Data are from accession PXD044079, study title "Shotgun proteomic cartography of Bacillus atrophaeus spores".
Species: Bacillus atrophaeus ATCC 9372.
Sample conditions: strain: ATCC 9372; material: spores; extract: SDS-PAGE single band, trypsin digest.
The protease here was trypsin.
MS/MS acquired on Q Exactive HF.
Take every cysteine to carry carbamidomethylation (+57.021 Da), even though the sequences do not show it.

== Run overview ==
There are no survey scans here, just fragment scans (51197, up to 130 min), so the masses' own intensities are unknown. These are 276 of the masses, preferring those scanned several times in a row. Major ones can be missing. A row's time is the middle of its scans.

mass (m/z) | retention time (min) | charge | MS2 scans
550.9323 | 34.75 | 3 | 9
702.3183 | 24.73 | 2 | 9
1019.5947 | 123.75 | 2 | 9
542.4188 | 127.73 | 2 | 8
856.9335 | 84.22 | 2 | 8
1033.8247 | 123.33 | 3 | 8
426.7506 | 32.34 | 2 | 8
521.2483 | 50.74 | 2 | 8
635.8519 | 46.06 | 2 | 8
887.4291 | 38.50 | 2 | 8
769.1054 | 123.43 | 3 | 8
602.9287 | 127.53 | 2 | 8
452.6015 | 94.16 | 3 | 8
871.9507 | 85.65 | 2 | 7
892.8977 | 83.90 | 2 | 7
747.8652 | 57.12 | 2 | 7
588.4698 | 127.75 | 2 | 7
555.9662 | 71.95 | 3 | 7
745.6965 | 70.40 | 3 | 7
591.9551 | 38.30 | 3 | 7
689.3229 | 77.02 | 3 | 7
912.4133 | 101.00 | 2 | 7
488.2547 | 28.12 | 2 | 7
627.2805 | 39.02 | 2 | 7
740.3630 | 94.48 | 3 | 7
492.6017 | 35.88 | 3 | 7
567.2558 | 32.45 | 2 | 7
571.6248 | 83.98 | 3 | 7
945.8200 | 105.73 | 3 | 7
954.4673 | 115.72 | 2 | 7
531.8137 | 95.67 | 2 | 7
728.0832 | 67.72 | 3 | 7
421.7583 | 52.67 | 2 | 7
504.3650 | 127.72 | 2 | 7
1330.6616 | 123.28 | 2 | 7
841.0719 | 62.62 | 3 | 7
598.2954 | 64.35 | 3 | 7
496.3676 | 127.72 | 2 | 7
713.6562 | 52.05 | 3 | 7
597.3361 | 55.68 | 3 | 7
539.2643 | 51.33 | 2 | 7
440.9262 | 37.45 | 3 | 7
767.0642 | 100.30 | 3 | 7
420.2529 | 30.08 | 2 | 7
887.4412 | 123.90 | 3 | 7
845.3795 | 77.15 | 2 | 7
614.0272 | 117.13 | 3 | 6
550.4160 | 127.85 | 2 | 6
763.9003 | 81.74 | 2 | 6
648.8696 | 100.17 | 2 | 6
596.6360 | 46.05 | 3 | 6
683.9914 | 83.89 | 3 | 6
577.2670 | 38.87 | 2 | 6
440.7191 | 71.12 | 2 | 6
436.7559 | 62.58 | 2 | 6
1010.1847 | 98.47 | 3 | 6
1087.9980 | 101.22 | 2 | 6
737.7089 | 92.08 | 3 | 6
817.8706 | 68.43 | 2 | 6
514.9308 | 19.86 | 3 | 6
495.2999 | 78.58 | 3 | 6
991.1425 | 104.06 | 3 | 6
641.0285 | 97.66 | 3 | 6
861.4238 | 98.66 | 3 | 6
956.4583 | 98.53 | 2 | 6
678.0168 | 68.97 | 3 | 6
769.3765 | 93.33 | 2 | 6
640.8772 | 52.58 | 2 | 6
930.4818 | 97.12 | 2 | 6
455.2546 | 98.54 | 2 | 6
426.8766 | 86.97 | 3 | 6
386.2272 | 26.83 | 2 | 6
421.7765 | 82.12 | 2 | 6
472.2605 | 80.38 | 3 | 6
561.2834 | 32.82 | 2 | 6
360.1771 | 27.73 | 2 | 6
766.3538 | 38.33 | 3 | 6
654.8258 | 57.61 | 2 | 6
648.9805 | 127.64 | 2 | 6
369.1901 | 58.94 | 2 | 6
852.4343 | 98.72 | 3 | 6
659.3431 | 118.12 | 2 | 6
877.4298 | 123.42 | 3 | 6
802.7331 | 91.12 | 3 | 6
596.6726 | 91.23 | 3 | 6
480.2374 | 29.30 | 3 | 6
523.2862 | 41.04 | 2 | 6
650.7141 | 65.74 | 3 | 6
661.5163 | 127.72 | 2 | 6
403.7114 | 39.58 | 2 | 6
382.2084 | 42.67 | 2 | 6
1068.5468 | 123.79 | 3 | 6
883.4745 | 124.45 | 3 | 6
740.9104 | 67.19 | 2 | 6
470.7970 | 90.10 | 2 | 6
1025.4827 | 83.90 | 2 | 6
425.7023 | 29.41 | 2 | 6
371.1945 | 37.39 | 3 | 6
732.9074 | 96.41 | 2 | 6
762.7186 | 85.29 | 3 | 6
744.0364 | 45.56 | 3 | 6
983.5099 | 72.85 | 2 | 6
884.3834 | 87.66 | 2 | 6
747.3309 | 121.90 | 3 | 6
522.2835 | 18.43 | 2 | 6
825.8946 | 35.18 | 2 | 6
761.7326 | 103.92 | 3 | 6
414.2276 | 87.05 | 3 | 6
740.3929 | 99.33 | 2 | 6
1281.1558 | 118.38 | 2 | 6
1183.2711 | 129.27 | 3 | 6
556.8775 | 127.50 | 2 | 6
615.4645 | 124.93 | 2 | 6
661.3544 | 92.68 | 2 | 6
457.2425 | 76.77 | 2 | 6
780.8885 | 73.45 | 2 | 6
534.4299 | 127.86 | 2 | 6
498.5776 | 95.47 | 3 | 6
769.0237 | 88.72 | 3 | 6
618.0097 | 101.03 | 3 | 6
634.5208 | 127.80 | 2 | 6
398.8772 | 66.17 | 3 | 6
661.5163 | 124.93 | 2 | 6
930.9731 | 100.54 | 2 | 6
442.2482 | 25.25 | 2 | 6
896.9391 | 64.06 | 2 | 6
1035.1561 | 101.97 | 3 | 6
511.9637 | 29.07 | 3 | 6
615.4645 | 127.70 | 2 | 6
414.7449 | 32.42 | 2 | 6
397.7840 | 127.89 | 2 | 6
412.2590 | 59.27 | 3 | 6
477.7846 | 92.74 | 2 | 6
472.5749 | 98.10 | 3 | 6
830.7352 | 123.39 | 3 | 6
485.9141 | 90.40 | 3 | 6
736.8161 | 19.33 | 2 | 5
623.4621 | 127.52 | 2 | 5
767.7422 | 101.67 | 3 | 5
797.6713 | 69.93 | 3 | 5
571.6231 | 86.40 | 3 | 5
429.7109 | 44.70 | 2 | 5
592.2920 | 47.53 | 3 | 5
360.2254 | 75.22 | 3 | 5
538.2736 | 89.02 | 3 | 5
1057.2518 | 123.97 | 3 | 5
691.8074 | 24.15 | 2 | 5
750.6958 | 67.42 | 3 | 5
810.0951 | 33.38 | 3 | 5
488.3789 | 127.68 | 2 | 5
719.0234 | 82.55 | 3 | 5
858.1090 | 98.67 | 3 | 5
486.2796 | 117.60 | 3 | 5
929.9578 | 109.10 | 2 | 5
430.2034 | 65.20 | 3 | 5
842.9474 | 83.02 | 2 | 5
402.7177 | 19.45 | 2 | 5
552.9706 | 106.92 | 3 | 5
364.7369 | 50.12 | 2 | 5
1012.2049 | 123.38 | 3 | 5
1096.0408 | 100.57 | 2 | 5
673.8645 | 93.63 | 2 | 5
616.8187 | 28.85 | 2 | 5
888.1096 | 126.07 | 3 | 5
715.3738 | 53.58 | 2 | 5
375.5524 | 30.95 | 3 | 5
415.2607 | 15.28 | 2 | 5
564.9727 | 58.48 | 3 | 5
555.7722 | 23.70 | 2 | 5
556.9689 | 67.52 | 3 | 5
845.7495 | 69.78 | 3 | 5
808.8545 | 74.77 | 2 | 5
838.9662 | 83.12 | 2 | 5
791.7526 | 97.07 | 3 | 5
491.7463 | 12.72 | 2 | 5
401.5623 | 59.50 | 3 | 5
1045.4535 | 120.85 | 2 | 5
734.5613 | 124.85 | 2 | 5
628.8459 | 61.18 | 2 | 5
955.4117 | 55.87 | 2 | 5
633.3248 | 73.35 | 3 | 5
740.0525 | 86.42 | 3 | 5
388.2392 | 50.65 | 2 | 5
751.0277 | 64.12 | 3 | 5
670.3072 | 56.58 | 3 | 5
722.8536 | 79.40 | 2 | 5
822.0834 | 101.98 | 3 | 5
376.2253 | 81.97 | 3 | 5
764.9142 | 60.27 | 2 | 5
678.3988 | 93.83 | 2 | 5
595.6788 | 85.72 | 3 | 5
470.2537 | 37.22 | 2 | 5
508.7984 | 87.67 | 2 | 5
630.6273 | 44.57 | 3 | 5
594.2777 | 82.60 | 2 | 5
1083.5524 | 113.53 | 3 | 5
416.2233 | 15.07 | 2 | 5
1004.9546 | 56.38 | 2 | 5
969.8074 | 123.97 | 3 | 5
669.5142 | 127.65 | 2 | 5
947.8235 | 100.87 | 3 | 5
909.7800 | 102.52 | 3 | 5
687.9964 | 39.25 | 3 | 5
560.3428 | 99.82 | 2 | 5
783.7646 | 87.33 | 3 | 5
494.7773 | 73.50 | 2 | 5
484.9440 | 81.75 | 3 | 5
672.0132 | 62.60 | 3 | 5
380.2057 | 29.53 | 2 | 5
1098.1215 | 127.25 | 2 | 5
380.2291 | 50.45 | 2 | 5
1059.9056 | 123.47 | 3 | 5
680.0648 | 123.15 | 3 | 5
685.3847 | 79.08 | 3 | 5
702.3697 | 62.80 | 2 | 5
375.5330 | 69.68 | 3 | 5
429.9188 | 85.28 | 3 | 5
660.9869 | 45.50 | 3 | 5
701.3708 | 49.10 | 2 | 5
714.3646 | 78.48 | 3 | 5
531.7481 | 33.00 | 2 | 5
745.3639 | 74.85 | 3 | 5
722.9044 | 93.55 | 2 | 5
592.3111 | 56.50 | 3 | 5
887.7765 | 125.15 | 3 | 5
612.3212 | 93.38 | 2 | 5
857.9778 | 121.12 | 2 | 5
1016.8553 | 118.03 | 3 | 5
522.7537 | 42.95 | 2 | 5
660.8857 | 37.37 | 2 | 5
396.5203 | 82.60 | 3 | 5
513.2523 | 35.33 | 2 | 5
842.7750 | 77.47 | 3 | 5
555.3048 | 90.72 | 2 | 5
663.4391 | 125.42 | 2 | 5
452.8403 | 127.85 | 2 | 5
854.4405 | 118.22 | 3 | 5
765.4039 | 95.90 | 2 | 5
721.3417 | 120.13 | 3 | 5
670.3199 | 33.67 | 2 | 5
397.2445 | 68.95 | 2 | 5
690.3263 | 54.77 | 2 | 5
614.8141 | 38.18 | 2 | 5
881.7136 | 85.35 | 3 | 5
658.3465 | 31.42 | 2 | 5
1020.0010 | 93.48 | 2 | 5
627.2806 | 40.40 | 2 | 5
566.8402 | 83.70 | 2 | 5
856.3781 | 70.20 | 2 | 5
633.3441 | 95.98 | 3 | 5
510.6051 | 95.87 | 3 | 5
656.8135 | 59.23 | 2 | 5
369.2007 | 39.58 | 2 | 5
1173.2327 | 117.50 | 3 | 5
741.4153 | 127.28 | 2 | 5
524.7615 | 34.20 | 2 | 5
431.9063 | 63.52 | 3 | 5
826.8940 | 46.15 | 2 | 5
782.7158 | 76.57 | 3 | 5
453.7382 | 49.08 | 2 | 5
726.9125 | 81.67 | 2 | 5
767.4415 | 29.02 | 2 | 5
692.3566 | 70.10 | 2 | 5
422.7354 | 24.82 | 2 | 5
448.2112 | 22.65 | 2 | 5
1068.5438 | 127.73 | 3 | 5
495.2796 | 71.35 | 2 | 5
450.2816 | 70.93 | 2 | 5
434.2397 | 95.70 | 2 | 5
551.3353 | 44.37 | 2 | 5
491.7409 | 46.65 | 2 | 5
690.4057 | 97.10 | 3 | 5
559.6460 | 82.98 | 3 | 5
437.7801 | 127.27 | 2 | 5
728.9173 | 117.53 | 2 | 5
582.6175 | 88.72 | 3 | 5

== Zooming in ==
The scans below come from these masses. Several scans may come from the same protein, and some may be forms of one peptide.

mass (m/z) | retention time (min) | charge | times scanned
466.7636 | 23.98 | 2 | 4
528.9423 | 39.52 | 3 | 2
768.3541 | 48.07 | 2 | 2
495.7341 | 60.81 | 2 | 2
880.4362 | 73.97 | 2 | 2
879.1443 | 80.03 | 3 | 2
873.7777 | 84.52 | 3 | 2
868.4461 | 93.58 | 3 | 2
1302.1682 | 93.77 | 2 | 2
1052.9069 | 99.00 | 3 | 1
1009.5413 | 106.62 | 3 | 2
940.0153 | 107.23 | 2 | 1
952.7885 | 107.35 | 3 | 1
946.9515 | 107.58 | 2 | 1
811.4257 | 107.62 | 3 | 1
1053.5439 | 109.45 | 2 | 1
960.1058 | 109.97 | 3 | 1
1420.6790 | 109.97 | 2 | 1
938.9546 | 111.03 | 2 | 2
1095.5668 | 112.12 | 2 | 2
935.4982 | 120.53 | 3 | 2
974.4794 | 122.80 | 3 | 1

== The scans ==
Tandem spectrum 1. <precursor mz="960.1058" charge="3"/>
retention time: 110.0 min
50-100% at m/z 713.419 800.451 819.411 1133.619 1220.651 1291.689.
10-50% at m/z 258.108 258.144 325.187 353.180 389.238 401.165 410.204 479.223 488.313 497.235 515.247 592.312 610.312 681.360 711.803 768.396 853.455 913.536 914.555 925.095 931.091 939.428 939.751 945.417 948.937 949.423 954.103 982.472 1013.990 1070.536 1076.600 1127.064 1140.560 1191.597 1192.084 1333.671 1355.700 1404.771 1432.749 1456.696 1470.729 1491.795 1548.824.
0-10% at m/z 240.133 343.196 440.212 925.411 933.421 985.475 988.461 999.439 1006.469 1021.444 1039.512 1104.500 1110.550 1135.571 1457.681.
Candidates:
* ESSYVTGITLFADGGMTKYPSFQAGRG + a calcium ion in place of two protons (+37.947 Da) (site open) [40%]
* none of these [60%]
Protein: Glucose-1-dehydrogenase (BATR1942_20675, A0ABM5M4J9), if the peptide is right
Interpreted peaks: 819.411: y8, 410.204: y8++, 982.472: y9, 1110.550: y10, 1456.696: y14, 1021.444: y19++, 948.937: b18++, 954.103: precursor-H2O+++

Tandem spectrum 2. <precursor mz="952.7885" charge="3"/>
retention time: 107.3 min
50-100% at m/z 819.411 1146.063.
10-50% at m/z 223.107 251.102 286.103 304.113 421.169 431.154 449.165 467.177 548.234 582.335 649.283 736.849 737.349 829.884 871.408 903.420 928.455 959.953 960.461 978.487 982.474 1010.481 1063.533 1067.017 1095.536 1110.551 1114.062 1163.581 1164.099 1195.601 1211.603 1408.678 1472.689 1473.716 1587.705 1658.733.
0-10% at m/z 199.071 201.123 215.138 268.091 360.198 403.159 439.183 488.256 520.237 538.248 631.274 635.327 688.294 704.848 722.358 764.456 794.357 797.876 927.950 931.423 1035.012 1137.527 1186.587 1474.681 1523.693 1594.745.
Candidates:
* ESSYVTGITLFADGGM[Oxidation]TKYPSFQAGRG [99%]
Protein: Glucose-1-dehydrogenase (BATR1942_20675, A0ABM5M4J9)
Interpreted peaks: 360.198: y4, 488.256: y5, 635.327: y6, 722.358: y7, 819.411: y8, 982.474: y9, 1110.551: y10, 1211.603: y11, 1472.689: y14, 736.849: y14++, 1587.705: y15, 794.357: y15++, 1658.733: y16, 829.884: y16++, 903.420: y17++, 959.953: y18++, 1010.481: y19++, 1067.017: y20++, 1095.536: y21++, 1146.063: y22++, 1195.601: y23++, 304.113: b3, 467.177: b4, 704.848: y14-CH4SO++, 978.487: y19-CH4SO++, 1063.533: y21-CH4SO++, 1114.062: y22-CH4SO++, 1137.527: y22-NH3++, 1186.587: y23-H2O++, 199.071: b2-H2O, 286.103: b3-H2O, 449.165: b4-H2O, 548.234: b5-H2O, 649.283: b6-H2O, 439.183: a4, 201.123: int. VT, 215.138: int. IT, 223.107: int. SY-CO, 251.102: int. SY, 737.349: y14++ isotope, 960.461: y18++ isotope

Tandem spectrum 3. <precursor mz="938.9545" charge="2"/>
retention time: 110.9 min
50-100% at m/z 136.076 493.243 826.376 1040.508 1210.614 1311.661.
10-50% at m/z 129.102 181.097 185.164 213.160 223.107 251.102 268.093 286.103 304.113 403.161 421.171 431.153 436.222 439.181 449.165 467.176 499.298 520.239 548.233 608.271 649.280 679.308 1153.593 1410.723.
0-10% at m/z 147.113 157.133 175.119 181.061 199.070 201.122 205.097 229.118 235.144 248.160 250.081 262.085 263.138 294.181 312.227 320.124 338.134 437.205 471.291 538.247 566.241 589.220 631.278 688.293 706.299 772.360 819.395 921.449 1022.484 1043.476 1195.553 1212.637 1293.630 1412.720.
Against scan 2, this peptide measures about 979.45 Da lighter. Recurring here: scan 2's b3 and b4. Shifted by that mass: scan 2's y14 to 493.243 (y5 here), y15 to 608.271 (y6 here).
Candidates:
* ESSYVTGITLFADGGMTK [99%]
Protein: Glucose-1-dehydrogenase (BATR1942_20675, A0ABM5M4J9)
Interpreted peaks: 147.113: y1, 248.160: y2, 436.222: y4, 493.243: y5, 608.271: y6, 679.308: y7, 826.376: y8, 1040.508: y10, 1153.593: y11, 1210.614: y12, 1311.661: y13, 1410.723: y14, 304.113: b3, 467.176: b4, 566.241: b5, 129.102: y1-H2O, 921.449: y9-H2O, 199.070: b2-H2O, 286.103: b3-H2O, 449.165: b4-H2O, 548.233: b5-H2O, 649.280: b6-H2O, 706.299: b7-H2O, 819.395: b8-H2O, 439.181: a4, 538.247: a5, 201.122: int. VT, 223.107: int. SY-CO, 235.144: int. YV-CO, 251.102: int. SY, 263.138: int. YV, 320.124: int. SSY-H2O, 338.134: int. SSY, 437.205: int. SSYV, 136.076: Imm-Y

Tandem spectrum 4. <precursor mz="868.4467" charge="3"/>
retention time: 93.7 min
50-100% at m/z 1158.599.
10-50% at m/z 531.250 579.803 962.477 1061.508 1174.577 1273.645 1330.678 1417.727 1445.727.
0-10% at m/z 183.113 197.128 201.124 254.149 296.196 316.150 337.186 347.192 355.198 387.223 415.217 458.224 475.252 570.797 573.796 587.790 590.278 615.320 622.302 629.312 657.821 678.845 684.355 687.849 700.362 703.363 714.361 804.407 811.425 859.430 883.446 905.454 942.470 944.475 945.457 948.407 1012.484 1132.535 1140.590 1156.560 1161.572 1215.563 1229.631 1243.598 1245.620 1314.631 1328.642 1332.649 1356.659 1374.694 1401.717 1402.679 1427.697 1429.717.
Candidates:
* ISDVMTREELVTAPVGTTLDQAEK [99%]
Protein: Inosine-5'-monophosphate dehydrogenase (guaB, A0ABM5M3C1)
Interpreted peaks: 347.192: y3, 475.252: y4, 590.278: y5, 703.363: y6, 804.407: y7, 905.454: y8, 962.477: y9, 1158.599: y11, 579.803: y11++, 1229.631: y12, 615.320: y12++, 1330.678: y13, 1245.620: y23++, 201.124: b2, 316.150: b3, 415.217: b4, 531.250: b9++, 1174.577: b10, 587.790: b10++, 1273.645: b11, 1374.694: b12, 687.849: b12++, 1445.727: b13, 458.224: y4-NH3, 944.475: y9-H2O, 945.457: y9-NH3, 1140.590: y11-H2O, 570.797: y11-H2O++, 183.113: b2-H2O, 1156.560: b10-H2O, 678.845: b12-H2O++, 714.361: b13-H2O++, 942.470: b18-NH3++, 387.223: a4, 1417.727: a13, 197.128: int. PV, 254.149: int. PVG, 355.198: int. PVGT

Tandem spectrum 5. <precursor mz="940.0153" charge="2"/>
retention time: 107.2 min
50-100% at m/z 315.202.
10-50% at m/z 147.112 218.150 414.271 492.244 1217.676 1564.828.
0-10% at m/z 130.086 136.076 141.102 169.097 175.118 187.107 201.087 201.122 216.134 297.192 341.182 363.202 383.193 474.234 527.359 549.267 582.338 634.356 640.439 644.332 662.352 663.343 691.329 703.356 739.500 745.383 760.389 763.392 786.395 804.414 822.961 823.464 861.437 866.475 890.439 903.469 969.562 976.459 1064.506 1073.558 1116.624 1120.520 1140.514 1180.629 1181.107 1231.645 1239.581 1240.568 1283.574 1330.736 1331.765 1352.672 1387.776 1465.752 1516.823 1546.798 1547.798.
Candidates:
* FSKEGLTFDDVLLVPAK [99%]
Protein: Inosine-5'-monophosphate dehydrogenase (guaB, A0ABM5M3C1)
Interpreted peaks: 147.112: y1, 218.150: y2, 315.202: y3, 414.271: y4, 527.359: y5, 640.439: y6, 739.500: y7, 969.562: y9, 1116.624: y10, 1217.676: y11, 1330.736: y12, 1387.776: y13, 1516.823: y14, 822.961: y15++, 866.475: y16++, 363.202: b3, 492.244: b4, 549.267: b5, 662.352: b6, 763.392: b7, 1140.514: b10, 1239.581: b11, 1352.672: b12, 1465.752: b13, 1564.828: b14, 130.086: y1-NH3, 201.122: y2-NH3, 297.192: y3-H2O, 474.234: b4-H2O, 644.332: b6-H2O, 745.383: b7-H2O, 1546.798: b14-H2O, 1547.798: b14-NH3, 634.356: a6, 141.102: int. PA-CO, 169.097: int. PA, 216.134: int. SK, 823.464: y15++ isotope

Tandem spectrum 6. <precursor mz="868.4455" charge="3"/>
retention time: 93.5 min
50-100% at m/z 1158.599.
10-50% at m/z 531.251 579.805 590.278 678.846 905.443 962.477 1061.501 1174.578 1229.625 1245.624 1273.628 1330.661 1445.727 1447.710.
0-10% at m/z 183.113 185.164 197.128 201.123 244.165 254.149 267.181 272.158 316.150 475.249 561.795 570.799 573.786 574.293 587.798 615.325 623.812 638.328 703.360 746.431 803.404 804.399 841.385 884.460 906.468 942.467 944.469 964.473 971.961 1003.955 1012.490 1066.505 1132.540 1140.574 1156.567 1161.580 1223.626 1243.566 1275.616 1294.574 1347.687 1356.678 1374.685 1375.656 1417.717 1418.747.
The same precursor as scan 4 and at about the same time. Shared peaks include scan 4's y8, y9, y11, y11++, y12, y12++, y13 and y23++.
Candidates:
* ISDVMTREELVTAPVGTTLDQAEK [99%]
Protein: Inosine-5'-monophosphate dehydrogenase (guaB, A0ABM5M3C1)
Interpreted peaks: 475.249: y4, 590.278: y5, 703.360: y6, 804.399: y7, 905.443: y8, 962.477: y9, 1158.599: y11, 579.805: y11++, 1229.625: y12, 615.325: y12++, 1330.661: y13, 1245.624: y23++, 201.123: b2, 316.150: b3, 803.404: b7, 1061.501: b9, 531.251: b9++, 1174.578: b10, 587.798: b10++, 1273.628: b11, 1374.685: b12, 1445.727: b13, 944.469: y9-H2O, 1140.574: y11-H2O, 570.799: y11-H2O++, 183.113: b2-H2O, 1156.567: b10-H2O, 1356.678: b12-H2O, 678.846: b12-H2O++, 942.467: b18-NH3++, 197.128: int. PV, 254.149: int. PVG, 272.158: int. VTA

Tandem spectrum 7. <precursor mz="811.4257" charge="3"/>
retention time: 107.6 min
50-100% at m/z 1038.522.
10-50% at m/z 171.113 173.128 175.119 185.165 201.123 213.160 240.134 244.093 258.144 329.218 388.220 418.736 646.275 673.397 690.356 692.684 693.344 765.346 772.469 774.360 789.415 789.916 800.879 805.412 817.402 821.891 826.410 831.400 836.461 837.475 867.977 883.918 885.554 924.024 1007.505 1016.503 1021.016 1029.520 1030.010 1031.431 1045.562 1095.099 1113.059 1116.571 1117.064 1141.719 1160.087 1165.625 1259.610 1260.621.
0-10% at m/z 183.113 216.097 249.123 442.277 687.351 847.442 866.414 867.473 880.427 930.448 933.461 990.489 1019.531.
Candidates:
* ISGVPIVDNNEDQKLVGIITNR with a potassium ion in place of a proton (+37.956 Da); the site is not settled [90%]
Protein: Inosine-5'-monophosphate dehydrogenase (guaB, A0ABM5M3C1)
Interpreted peaks: 175.119: y1, 673.397: y6, 772.469: y7, 885.554: y8, 1141.719: y10, 883.918: y15++, 1038.522: y18++, 1116.571: y20++, 1160.087: y21++, 201.123: b2, 258.144: b3, 933.461: b9, 774.360: b14++, 880.427: b16++, 1029.520: y18-H2O++, 1030.010: y18-NH3++, 183.113: b2-H2O, 240.134: b3-H2O, 765.346: b14-H2O++, 821.891: b15-H2O++, 173.128: a2, 805.412: precursor-H2O+++, 171.113: int. GI, 185.165: int. IV-CO, 213.160: int. IV, 216.097: int. TN, 244.093: int. NE, 1117.064: y20++ isotope

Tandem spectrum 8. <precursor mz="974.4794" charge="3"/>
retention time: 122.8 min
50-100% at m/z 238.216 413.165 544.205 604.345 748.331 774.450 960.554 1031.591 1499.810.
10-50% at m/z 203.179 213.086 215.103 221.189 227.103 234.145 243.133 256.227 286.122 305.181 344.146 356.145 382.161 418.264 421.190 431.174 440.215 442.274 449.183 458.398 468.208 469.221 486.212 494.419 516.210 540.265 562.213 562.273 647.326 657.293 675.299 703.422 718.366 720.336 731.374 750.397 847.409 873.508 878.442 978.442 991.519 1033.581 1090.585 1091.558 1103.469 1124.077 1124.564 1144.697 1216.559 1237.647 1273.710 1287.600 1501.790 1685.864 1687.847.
Candidates:
* DVESMIPMGYIGEPEEIASVAVWLASK [99%]
Protein: Glucose-1-dehydrogenase (BATR1942_20675, A0ABM5M4J9)
Interpreted peaks: 234.145: y2, 305.181: y3, 418.264: y4, 604.345: y5, 703.422: y6, 774.450: y7, 873.508: y8, 960.554: y9, 1031.591: y10, 1273.710: y12, 1499.810: y14, 750.397: y14++, 1685.864: y16, 1124.077: y21++, 215.103: b2, 344.146: b3, 431.174: b4, 562.213: b5, 675.299: b6, 413.165: b4-H2O, 544.205: b5-H2O, 657.293: b6-H2O, 227.103: int. EP, 243.133: int. EI, 286.122: int. PMG, 356.145: int. EPE, 449.183: int. PMGY, 540.265: int. PEEIA

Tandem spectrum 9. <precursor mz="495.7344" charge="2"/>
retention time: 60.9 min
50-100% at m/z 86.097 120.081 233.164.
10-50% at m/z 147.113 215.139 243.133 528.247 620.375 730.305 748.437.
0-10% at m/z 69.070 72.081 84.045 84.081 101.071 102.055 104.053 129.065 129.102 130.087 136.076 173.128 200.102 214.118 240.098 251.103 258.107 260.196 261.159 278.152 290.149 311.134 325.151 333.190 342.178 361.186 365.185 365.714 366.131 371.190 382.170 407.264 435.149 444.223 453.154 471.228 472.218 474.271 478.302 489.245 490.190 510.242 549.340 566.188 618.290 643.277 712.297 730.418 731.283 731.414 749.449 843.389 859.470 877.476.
Candidates:
* FISDYSMK [99%]
Protein: Inosine-5'-monophosphate dehydrogenase (guaB, A0ABM5M3C1)
Interpreted peaks: 147.113: y1, 278.152: y2, 365.185: y3, 528.247: y4, 643.277: y5, 730.305: y6, 843.389: y7, 261.159: b2, 129.102: y1-H2O, 130.087: y1-NH3, 510.242: y4-H2O, 712.297: y6-H2O, 233.164: a2, 251.103: int. YS, 366.131: int. SDY, 84.081: Imm-K-NH3, 86.097: Imm-L/I, 104.053: Imm-M, 120.081: Imm-F, 136.076: Imm-Y
Probable second peptide in the scan: IEQAAAFIK (2+), giving 243.133: b2, 260.196: y2, 371.190: b3, 407.264: y3, 478.302: y4, 549.340: y5, 620.375: y6, 748.437: y7, 877.476: y8

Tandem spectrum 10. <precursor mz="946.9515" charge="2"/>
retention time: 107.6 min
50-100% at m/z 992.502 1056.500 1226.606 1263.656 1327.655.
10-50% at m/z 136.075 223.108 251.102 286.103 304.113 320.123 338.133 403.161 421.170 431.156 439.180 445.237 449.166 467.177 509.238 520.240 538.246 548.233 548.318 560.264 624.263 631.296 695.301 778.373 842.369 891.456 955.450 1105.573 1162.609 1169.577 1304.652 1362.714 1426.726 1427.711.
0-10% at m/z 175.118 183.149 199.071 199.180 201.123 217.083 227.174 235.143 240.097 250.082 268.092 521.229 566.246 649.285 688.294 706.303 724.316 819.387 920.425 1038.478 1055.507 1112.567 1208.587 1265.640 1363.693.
Compared with scan 3, this peptide measures about 15.99 Da heavier. The peaks in common include that scan's b3, b4 and b5. Shifted by that mass: that scan's y5 to 509.238, y6 to 624.263, y7 to 695.301, y8 to 842.369, y10 to 1056.500.
Candidates:
* ESSYVTGITLFADGGM[Oxidation]TK [99%]
Protein: Glucose-1-dehydrogenase (BATR1942_20675, A0ABM5M4J9)
Interpreted peaks: 509.238: y5, 624.263: y6, 695.301: y7, 842.369: y8, 955.450: y9, 1056.500: y10, 1169.577: y11, 1226.606: y12, 1327.655: y13, 1426.726: y14, 217.083: b2, 304.113: b3, 467.177: b4, 566.246: b5, 724.316: b7, 445.237: y5-CH4SO, 560.264: y6-CH4SO, 778.373: y8-CH4SO, 891.456: y9-CH4SO, 992.502: y10-CH4SO, 520.240: y10-NH3++, 1162.609: y12-CH4SO, 1208.587: y12-H2O, 1263.656: y13-CH4SO, 199.071: b2-H2O, 286.103: b3-H2O, 449.166: b4-H2O, 548.233: b5-H2O, 649.285: b6-H2O, 706.303: b7-H2O, 819.387: b8-H2O, 920.425: b9-H2O, 439.180: a4, 538.246: a5, 201.123: int. VT, 223.108: int. SY-CO, 251.102: int. SY, 320.123: int. SSY-H2O, 338.133: int. SSY, 136.075: Imm-Y

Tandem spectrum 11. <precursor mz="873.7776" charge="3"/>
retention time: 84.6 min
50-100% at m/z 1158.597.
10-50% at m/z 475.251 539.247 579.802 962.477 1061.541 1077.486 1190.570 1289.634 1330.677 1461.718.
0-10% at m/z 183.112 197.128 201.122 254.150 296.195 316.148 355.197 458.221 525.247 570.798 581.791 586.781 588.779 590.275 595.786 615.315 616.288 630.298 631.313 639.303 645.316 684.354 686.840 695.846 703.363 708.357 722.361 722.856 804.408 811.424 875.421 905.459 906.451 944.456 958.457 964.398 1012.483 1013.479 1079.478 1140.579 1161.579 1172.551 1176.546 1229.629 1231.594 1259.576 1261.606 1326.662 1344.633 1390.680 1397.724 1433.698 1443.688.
Compared with scan 4, the neutral mass is about 15.99 Da heavier. The peaks in common include scan 4's y7, y8, y9, y11, y11++, y12, y12++ and y13. Moved by the same mass, divided by the ion's charge: scan 4's b9++ to 539.247, b10 to 1190.570, b10++ to 595.786, b11 to 1289.634, b12 to 1390.680.
Candidates:
* ISDVM[Oxidation]TREELVTAPVGTTLDQAEK [99%]
Protein: Inosine-5'-monophosphate dehydrogenase (guaB, A0ABM5M3C1)
Interpreted peaks: 475.251: y4, 590.275: y5, 703.363: y6, 804.408: y7, 905.459: y8, 962.477: y9, 1061.541: y10, 1158.597: y11, 579.802: y11++, 1229.629: y12, 615.315: y12++, 1330.677: y13, 201.122: b2, 316.148: b3, 1077.486: b9, 539.247: b9++, 1190.570: b10, 595.786: b10++, 1289.634: b11, 645.316: b11++, 1390.680: b12, 695.846: b12++, 1461.718: b13, 458.221: y4-NH3, 944.456: y9-H2O, 1140.579: y11-H2O, 570.798: y11-H2O++, 183.112: b2-H2O, 1013.479: b9-CH4SO, 1172.551: b10-H2O, 586.781: b10-H2O++, 686.840: b12-H2O++, 1397.724: b13-CH4SO, 1443.688: b13-H2O, 722.361: b13-H2O++, 722.856: b13-NH3++, 197.128: int. PV, 254.150: int. PVG, 355.197: int. PVGT

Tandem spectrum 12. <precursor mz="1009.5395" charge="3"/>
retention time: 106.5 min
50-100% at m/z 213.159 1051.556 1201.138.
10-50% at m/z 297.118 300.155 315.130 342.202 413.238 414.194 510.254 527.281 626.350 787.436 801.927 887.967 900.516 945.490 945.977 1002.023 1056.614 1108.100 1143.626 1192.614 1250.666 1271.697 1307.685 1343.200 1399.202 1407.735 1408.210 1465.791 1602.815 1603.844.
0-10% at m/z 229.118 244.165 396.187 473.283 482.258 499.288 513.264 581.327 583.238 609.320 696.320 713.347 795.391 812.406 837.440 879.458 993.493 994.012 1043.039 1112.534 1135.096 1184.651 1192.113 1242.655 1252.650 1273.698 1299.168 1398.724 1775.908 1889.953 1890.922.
Candidates:
* LVEANVDAIVIDTAHGHSQGVLNTVANIR [99%]
Protein: Inosine-5'-monophosphate dehydrogenase (guaB, A0ABM5M3C1)
Interpreted peaks: 473.283: y4, 787.436: y7, 900.516: y8, 1056.614: y10, 1271.697: y12, 1465.791: y14, 801.927: y15++, 837.440: y16++, 887.967: y17++, 1889.953: y18, 945.490: y18++, 1002.023: y19++, 1051.556: y20++, 1108.100: y21++, 1143.626: y22++, 1201.138: y23++, 1250.666: y24++, 1307.685: y25++, 1343.200: y26++, 1407.735: y27++, 213.159: b2, 342.202: b3, 413.238: b4, 527.281: b5, 626.350: b6, 812.406: b8, 879.458: y17-NH3++, 1043.039: y20-NH3++, 1135.096: y22-NH3++, 1192.113: y23-H2O++, 1192.614: y23-NH3++, 1299.168: y25-NH3++, 1398.724: y27-H2O++, 1399.202: y27-NH3++, 510.254: b5-NH3, 609.320: b6-NH3, 795.391: b8-NH3, 499.288: a5, 229.118: int. VE, 297.118: int. EAN-H2O, 300.155: int. VEA, 315.130: int. EAN

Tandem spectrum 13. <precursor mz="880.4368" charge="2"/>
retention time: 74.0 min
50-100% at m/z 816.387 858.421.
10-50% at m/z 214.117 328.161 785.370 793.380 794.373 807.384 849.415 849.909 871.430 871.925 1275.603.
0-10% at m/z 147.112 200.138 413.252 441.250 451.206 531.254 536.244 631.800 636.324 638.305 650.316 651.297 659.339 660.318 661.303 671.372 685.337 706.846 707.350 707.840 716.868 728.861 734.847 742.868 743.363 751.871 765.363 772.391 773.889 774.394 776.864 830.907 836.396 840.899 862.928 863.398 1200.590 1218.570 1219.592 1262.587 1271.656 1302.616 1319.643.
Candidates:
* VNNIGPGAINTPINAEK and a calcium ion in place of two protons (+37.947 Da), position not fixed by the fragments [35%]
* none of these [65%]
Protein: Glucose-1-dehydrogenase (BATR1942_20675, A0ABM5M4J9), if the peptide is right
Interpreted peaks: 147.112: y1, 1262.587: y12, 631.800: y12++, 1319.643: y13, 660.318: y13++, 716.868: y14++, 773.889: y15++, 830.907: y16++, 214.117: b2, 328.161: b3, 441.250: b4, 1302.616: y13-NH3, 707.840: y14-H2O++, 765.363: y15-NH3++, 413.252: a4, 871.430: precursor-H2O++, 871.925: precursor-NH3++, 774.394: y15++ isotope

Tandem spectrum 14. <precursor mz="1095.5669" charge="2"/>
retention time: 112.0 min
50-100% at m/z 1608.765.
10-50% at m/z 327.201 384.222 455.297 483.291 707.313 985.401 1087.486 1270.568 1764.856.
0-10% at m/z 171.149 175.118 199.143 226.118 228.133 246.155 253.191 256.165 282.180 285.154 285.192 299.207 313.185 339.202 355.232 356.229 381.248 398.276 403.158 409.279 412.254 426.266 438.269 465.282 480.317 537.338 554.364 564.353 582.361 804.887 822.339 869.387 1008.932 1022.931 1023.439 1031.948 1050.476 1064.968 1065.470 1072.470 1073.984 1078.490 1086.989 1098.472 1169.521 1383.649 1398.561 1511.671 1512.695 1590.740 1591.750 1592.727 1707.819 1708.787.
Candidates:
* VVAGVGVPQITAIYDCATEAR [98%]
Protein: Inosine-5'-monophosphate dehydrogenase (guaB, A0ABM5M3C1)
Interpreted peaks: 175.118: y1, 246.155: y2, 707.313: y6, 822.339: y7, 985.401: y8, 1169.521: y10, 1270.568: y11, 1383.649: y12, 1608.765: y14, 804.887: y14++, 1707.819: y15, 1764.856: y16, 199.143: b2, 327.201: b4, 426.266: b5, 483.291: b6, 582.361: b7, 1590.740: y14-H2O, 1591.750: y14-NH3, 465.282: b6-H2O, 564.353: b7-H2O, 171.149: a2, 299.207: a4, 398.276: a5, 455.297: a6, 554.364: a7, 226.118: int. PQ, 228.133: int. VAG, 256.165: int. VGV, 285.154: int. AGVG, 313.185: int. GVGV, 339.202: int. PQI, 438.269: int. VPQI

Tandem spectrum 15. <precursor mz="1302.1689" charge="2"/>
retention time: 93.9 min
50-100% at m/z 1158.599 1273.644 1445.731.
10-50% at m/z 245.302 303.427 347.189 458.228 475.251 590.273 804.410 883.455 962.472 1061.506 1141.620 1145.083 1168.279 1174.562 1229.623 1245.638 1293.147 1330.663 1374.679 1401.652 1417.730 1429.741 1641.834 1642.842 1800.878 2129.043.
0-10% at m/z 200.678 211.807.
Same neutral mass as scan 4, at another charge and at about the same time. The peaks in common include that scan's y4, y5, y7, y9, y11, y12, y13 and y23++.
Candidates:
* ISDVMTREELVTAPVGTTLDQAEK [90%]
Protein: Inosine-5'-monophosphate dehydrogenase (guaB, A0ABM5M3C1)
Interpreted peaks: 347.189: y3, 475.251: y4, 590.273: y5, 804.410: y7, 962.472: y9, 1158.599: y11, 1229.623: y12, 1330.663: y13, 1429.741: y14, 1800.878: y17, 1245.638: y23++, 1061.506: b9, 1174.562: b10, 1273.644: b11, 1374.679: b12, 1445.731: b13, 1641.834: b15, 2129.043: b20, 458.228: y4-NH3, 1417.730: a13, 1293.147: precursor-H2O++, 1642.842: b15 isotope

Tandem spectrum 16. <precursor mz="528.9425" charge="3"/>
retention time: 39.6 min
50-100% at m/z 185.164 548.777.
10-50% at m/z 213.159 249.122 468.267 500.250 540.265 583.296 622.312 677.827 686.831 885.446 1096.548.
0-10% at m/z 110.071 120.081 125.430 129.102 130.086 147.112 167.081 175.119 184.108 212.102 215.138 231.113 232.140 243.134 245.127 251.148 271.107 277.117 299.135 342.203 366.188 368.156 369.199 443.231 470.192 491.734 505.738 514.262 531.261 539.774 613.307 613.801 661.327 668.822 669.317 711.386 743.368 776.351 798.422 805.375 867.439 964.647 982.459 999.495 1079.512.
Candidates:
* VIEFPNSSKDVHGR [99%]
Protein: Inosine-5'-monophosphate dehydrogenase (guaB, A0ABM5M3C1)
Interpreted peaks: 175.119: y1, 232.140: y2, 369.199: y3, 468.267: y4, 583.296: y5, 711.386: y6, 798.422: y7, 885.446: y8, 443.231: y8++, 999.495: y9, 500.250: y9++, 1096.548: y10, 548.777: y10++, 622.312: y11++, 686.831: y12++, 743.368: y13++, 213.159: b2, 342.203: b3, 867.439: y8-H2O, 982.459: y9-NH3, 491.734: y9-NH3++, 1079.512: y10-NH3, 539.774: y10-H2O++, 540.265: y10-NH3++, 613.307: y11-H2O++, 613.801: y11-NH3++, 677.827: y12-H2O++, 668.822: b12-NH3++, 185.164: a2, 184.108: int. PN-CO, 212.102: int. PN, 215.138: int. IE-CO, 243.134: int. IE, 245.127: int. FP, 249.122: int. EF-CO, 277.117: int. EF, 299.135: int. PNS, 514.262: int. PNSSK, 110.071: Imm-H, 120.081: Imm-F

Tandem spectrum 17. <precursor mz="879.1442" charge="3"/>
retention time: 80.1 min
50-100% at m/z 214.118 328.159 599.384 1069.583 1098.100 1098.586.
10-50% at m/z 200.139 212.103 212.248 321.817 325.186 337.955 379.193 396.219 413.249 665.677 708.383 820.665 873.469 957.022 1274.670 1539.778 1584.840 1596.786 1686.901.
Candidates:
* VNNIGPGAINTPINAEKFADPVQKK [90%]
Protein: Glucose-1-dehydrogenase (BATR1942_20675, A0ABM5M4J9)
Interpreted peaks: 599.384: y5, 957.022: y17++, 1069.583: y20++, 1098.100: y21++, 214.118: b2, 328.159: b3, 873.469: precursor-NH3+++, 212.103: int. GPG, 325.186: int. PIN, 396.219: int. PINA

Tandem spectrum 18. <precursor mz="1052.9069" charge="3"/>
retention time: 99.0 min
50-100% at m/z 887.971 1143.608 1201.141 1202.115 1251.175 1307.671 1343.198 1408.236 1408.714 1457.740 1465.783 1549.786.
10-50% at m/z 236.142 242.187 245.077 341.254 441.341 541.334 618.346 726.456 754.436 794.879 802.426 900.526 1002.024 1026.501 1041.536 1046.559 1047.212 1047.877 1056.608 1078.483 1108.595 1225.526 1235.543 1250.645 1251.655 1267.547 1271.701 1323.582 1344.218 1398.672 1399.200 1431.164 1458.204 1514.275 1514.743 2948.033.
Candidates:
* KLVEANVDAIVIDTAHGHSQGVLNTVANIR via the M+2 peak [90%]
Protein: Inosine-5'-monophosphate dehydrogenase (guaB, A0ABM5M3C1)
Interpreted peaks: 900.526: y8, 1056.608: y10, 1271.701: y12, 1465.783: y14, 887.971: y17++, 1002.024: y19++, 1143.608: y22++, 1201.141: y23++, 1250.645: y24++, 1307.671: y25++, 1343.198: y26++, 242.187: b2, 341.254: b3, 541.334: b5, 754.436: b7, 1399.200: y27-NH3++, 1041.536: b20-NH3++, 1046.559: precursor-NH3+++

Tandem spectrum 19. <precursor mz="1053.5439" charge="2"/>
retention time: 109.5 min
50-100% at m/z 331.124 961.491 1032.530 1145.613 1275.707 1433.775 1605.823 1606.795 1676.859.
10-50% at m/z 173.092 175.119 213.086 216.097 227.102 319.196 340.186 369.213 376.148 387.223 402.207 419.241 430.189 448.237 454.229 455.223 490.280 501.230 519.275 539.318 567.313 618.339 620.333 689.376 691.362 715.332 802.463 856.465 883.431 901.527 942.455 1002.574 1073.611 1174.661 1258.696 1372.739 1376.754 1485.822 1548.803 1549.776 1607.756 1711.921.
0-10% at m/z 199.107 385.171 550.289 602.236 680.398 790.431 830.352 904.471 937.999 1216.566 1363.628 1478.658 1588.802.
Candidates:
* ETYPELNIIAGNVATAEATK via the M+1 peak [99%]
Protein: Inosine-5'-monophosphate dehydrogenase (guaB, A0ABM5M3C1)
Interpreted peaks: 319.196: y3, 448.237: y4, 519.275: y5, 691.362: y7, 790.431: y8, 904.471: y9, 961.491: y10, 1032.530: y11, 1145.613: y12, 1258.696: y13, 1372.739: y14, 1485.822: y15, 1711.921: y17, 856.465: y17++, 937.999: y18++, 213.086: b2-H2O, 376.148: b3-H2O, 602.236: b5-H2O, 715.332: b6-H2O, 830.352: b7-NH3, 942.455: b8-H2O, 340.186: int. PEL, 454.229: int. PELN, 567.313: int. PELNI, 680.398: int. PELNII

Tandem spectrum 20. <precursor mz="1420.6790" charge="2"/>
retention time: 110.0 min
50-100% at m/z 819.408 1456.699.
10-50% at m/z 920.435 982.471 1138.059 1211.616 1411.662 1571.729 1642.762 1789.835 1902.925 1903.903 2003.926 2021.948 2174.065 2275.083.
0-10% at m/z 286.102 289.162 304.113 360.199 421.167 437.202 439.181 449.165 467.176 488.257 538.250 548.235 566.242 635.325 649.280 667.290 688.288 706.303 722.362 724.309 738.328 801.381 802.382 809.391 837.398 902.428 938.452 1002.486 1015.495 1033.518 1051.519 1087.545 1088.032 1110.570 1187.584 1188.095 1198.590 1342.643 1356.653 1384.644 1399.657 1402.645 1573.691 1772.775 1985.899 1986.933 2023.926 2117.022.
Against scan 2, this peptide measures about 16.00 Da lighter. Recurring here: that scan's y4, y5, y6, y7, y8, y9, y10 and y11. Moved by the same mass, divided by the ion's charge: that scan's y14 to 1456.699, y15 to 1571.729, y16 to 1642.762, y19++ to 1002.486, y21++ to 1087.545.
Candidates:
* ESSYVTGITLFADGGMTKYPSFQAGRG [99%]
Protein: Glucose-1-dehydrogenase (BATR1942_20675, A0ABM5M4J9)
Interpreted peaks: 289.162: y3, 360.199: y4, 488.257: y5, 635.325: y6, 722.362: y7, 819.408: y8, 982.471: y9, 1110.570: y10, 1211.616: y11, 1342.643: y12, 1399.657: y13, 1456.699: y14, 1571.729: y15, 1642.762: y16, 1789.835: y17, 1902.925: y18, 2003.926: y19, 1002.486: y19++, 2117.022: y20, 2174.065: y21, 1087.545: y21++, 2275.083: y22, 1138.059: y22++, 1187.584: y23++, 304.113: b3, 467.176: b4, 566.242: b5, 667.290: b6, 724.309: b7, 837.398: b8, 938.452: b9, 1051.519: b10, 1198.590: b11, 1384.644: b13, 2021.948: b19, 802.382: y8-NH3, 1772.775: y17-NH3, 1986.933: y19-NH3, 286.102: b3-H2O, 449.165: b4-H2O, 548.235: b5-H2O, 649.280: b6-H2O, 706.303: b7-H2O, 920.435: b9-H2O, 1033.518: b10-H2O, 439.181: a4, 538.250: a5, 1411.662: precursor-H2O++, 437.202: int. SSYV, 1188.095: y23++ isotope

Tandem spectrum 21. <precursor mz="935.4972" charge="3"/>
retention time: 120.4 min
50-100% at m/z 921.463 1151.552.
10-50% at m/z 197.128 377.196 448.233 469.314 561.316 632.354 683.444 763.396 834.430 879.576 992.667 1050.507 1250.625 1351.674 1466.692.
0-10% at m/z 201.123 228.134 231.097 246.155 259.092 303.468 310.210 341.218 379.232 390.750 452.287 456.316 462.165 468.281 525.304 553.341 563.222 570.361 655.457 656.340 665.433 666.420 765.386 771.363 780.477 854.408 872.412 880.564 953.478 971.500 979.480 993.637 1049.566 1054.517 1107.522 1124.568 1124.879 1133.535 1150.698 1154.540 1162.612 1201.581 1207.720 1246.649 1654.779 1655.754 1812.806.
Candidates:
* TLKLNIPVISAGMDTVTESAMAIAMAR [99%]
Protein: Inosine-5'-monophosphate dehydrogenase (guaB, A0ABM5M3C1)
Interpreted peaks: 246.155: y2, 377.196: y3, 448.233: y4, 561.316: y5, 632.354: y6, 763.396: y7, 834.430: y8, 921.463: y9, 1050.507: y10, 1151.552: y11, 1250.625: y12, 1351.674: y13, 1466.692: y14, 1812.806: y18, 456.316: b4, 570.361: b5, 683.444: b6, 390.750: b7++, 1133.535: y11-H2O, 197.128: b2-H2O, 553.341: b5-NH3, 665.433: b6-H2O, 666.420: b6-NH3, 201.123: int. IS, 228.134: int. LN, 231.097: int. TE, 310.210: int. IPV, 341.218: int. LNI, 468.281: int. PVISA, 469.314: int. LKLN, 525.304: int. PVISAG

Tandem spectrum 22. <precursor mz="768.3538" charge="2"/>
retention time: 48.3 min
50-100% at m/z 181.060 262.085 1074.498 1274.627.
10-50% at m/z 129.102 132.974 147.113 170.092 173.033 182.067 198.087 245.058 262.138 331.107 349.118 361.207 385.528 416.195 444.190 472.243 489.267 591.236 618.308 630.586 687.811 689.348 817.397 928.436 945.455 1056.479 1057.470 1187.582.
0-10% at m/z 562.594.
Candidates:
* NM[Oxidation]SIEQQAEQVDK [99%]
Protein: Inosine-5'-monophosphate dehydrogenase (guaB, A0ABM5M3C1)
Interpreted peaks: 147.113: y1, 262.138: y2, 361.207: y3, 489.267: y4, 618.308: y5, 689.348: y6, 817.397: y7, 945.455: y8, 1074.498: y9, 1187.582: y10, 1274.627: y11, 262.085: b2, 349.118: b3, 591.236: b5, 129.102: y1-H2O, 472.243: y4-NH3, 928.436: y8-NH3, 1056.479: y9-H2O, 1057.470: y9-NH3, 198.087: b2-CH4SO, 245.058: b2-NH3, 331.107: b3-H2O, 444.190: b4-H2O

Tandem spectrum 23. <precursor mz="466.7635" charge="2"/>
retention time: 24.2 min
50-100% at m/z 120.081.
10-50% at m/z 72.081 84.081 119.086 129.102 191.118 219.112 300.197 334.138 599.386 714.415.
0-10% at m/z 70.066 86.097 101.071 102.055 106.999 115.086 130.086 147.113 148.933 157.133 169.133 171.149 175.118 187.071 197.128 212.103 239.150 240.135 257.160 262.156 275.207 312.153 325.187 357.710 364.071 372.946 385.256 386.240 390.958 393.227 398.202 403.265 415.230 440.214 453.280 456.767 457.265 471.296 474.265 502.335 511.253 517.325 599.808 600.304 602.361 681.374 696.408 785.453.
Candidates:
* FADPVQKK [99%]
Protein: Glucose-1-dehydrogenase (BATR1942_20675, A0ABM5M4J9)
Interpreted peaks: 147.113: y1, 275.207: y2, 403.265: y3, 502.335: y4, 599.386: y5, 300.197: y5++, 714.415: y6, 357.710: y6++, 785.453: y7, 393.227: y7++, 219.112: b2, 334.138: b3, 129.102: y1-H2O, 130.086: y1-NH3, 385.256: y3-H2O, 386.240: y3-NH3, 696.408: y6-H2O, 191.118: a2, 169.133: int. PV-CO, 187.071: int. AD, 197.128: int. PV, 257.160: int. QK, 312.153: int. DPV, 325.187: int. PVQ, 440.214: int. DPVQ, 453.280: int. PVQK, 70.066: Imm-P, 72.081: Imm-V, 84.081: Imm-K-NH3, 101.071: Imm-Q, 120.081: Imm-F

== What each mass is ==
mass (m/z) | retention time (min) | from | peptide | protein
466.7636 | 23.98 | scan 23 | FADPVQKK | Glucose-1-dehydrogenase (A0ABM5M4J9)
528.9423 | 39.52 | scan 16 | VIEFPNSSKDVHGR | guaB
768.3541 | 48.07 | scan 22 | NM[Oxidation]SIEQQAEQVDK | guaB
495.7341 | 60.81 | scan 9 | FISDYSMK | guaB
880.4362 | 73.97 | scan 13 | VNNIGPGAINTPINAEK + a calcium ion in place of two protons (+37.947 Da) (site open) (only a guess) | Glucose-1-dehydrogenase (A0ABM5M4J9), if the peptide is right
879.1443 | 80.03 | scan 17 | VNNIGPGAINTPINAEKFADPVQKK | Glucose-1-dehydrogenase (A0ABM5M4J9)
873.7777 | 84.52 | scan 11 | ISDVM[Oxidation]TREELVTAPVGTTLDQAEK | guaB
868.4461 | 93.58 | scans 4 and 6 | ISDVMTREELVTAPVGTTLDQAEK | guaB
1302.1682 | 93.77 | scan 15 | ISDVMTREELVTAPVGTTLDQAEK | guaB
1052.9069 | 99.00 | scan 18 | KLVEANVDAIVIDTAHGHSQGVLNTVANIR via the M+2 peak | guaB
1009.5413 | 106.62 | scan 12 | LVEANVDAIVIDTAHGHSQGVLNTVANIR | guaB
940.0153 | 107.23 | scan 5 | FSKEGLTFDDVLLVPAK | guaB
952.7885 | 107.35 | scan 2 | ESSYVTGITLFADGGM[Oxidation]TKYPSFQAGRG | Glucose-1-dehydrogenase (A0ABM5M4J9)
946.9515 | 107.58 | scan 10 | ESSYVTGITLFADGGM[Oxidation]TK | Glucose-1-dehydrogenase (A0ABM5M4J9)
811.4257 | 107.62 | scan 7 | ISGVPIVDNNEDQKLVGIITNR, carrying a potassium ion in place of a proton (+37.956 Da) at an undetermined site | guaB
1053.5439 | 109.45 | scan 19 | ETYPELNIIAGNVATAEATK via the M+1 peak | guaB
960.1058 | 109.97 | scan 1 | ESSYVTGITLFADGGMTKYPSFQAGRG with a calcium ion in place of two protons (+37.947 Da); the site is not settled (only a guess) | Glucose-1-dehydrogenase (A0ABM5M4J9), if the peptide is right
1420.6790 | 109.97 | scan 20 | ESSYVTGITLFADGGMTKYPSFQAGRG | Glucose-1-dehydrogenase (A0ABM5M4J9)
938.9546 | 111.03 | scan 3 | ESSYVTGITLFADGGMTK | Glucose-1-dehydrogenase (A0ABM5M4J9)
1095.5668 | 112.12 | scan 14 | VVAGVGVPQITAIYDCATEAR | guaB
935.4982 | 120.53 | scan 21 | TLKLNIPVISAGMDTVTESAMAIAMAR | guaB
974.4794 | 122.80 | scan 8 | DVESMIPMGYIGEPEEIASVAVWLASK | Glucose-1-dehydrogenase (A0ABM5M4J9)

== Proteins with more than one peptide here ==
- Scans 2, 3, 8, 10, 17, 20 and 23: 5 peptides of Glucose-1-dehydrogenase (BATR1942_20675, A0ABM5M4J9). These scans cover residues 183-261 of its 261 residues. Scans 1 and 13 may belong here too.
- Scans 4, 5, 6, 7, 9, 11, 12, 14, 15, 16, 18, 19, 21 and 22: 11 peptides of Inosine-5'-monophosphate dehydrogenase (guaB, A0ABM5M3C1). These scans cover residues 6-22, 39-65, 75-87, 120-141, 145-176, 207-220, 239-288 and 312-332 of its 488 residues.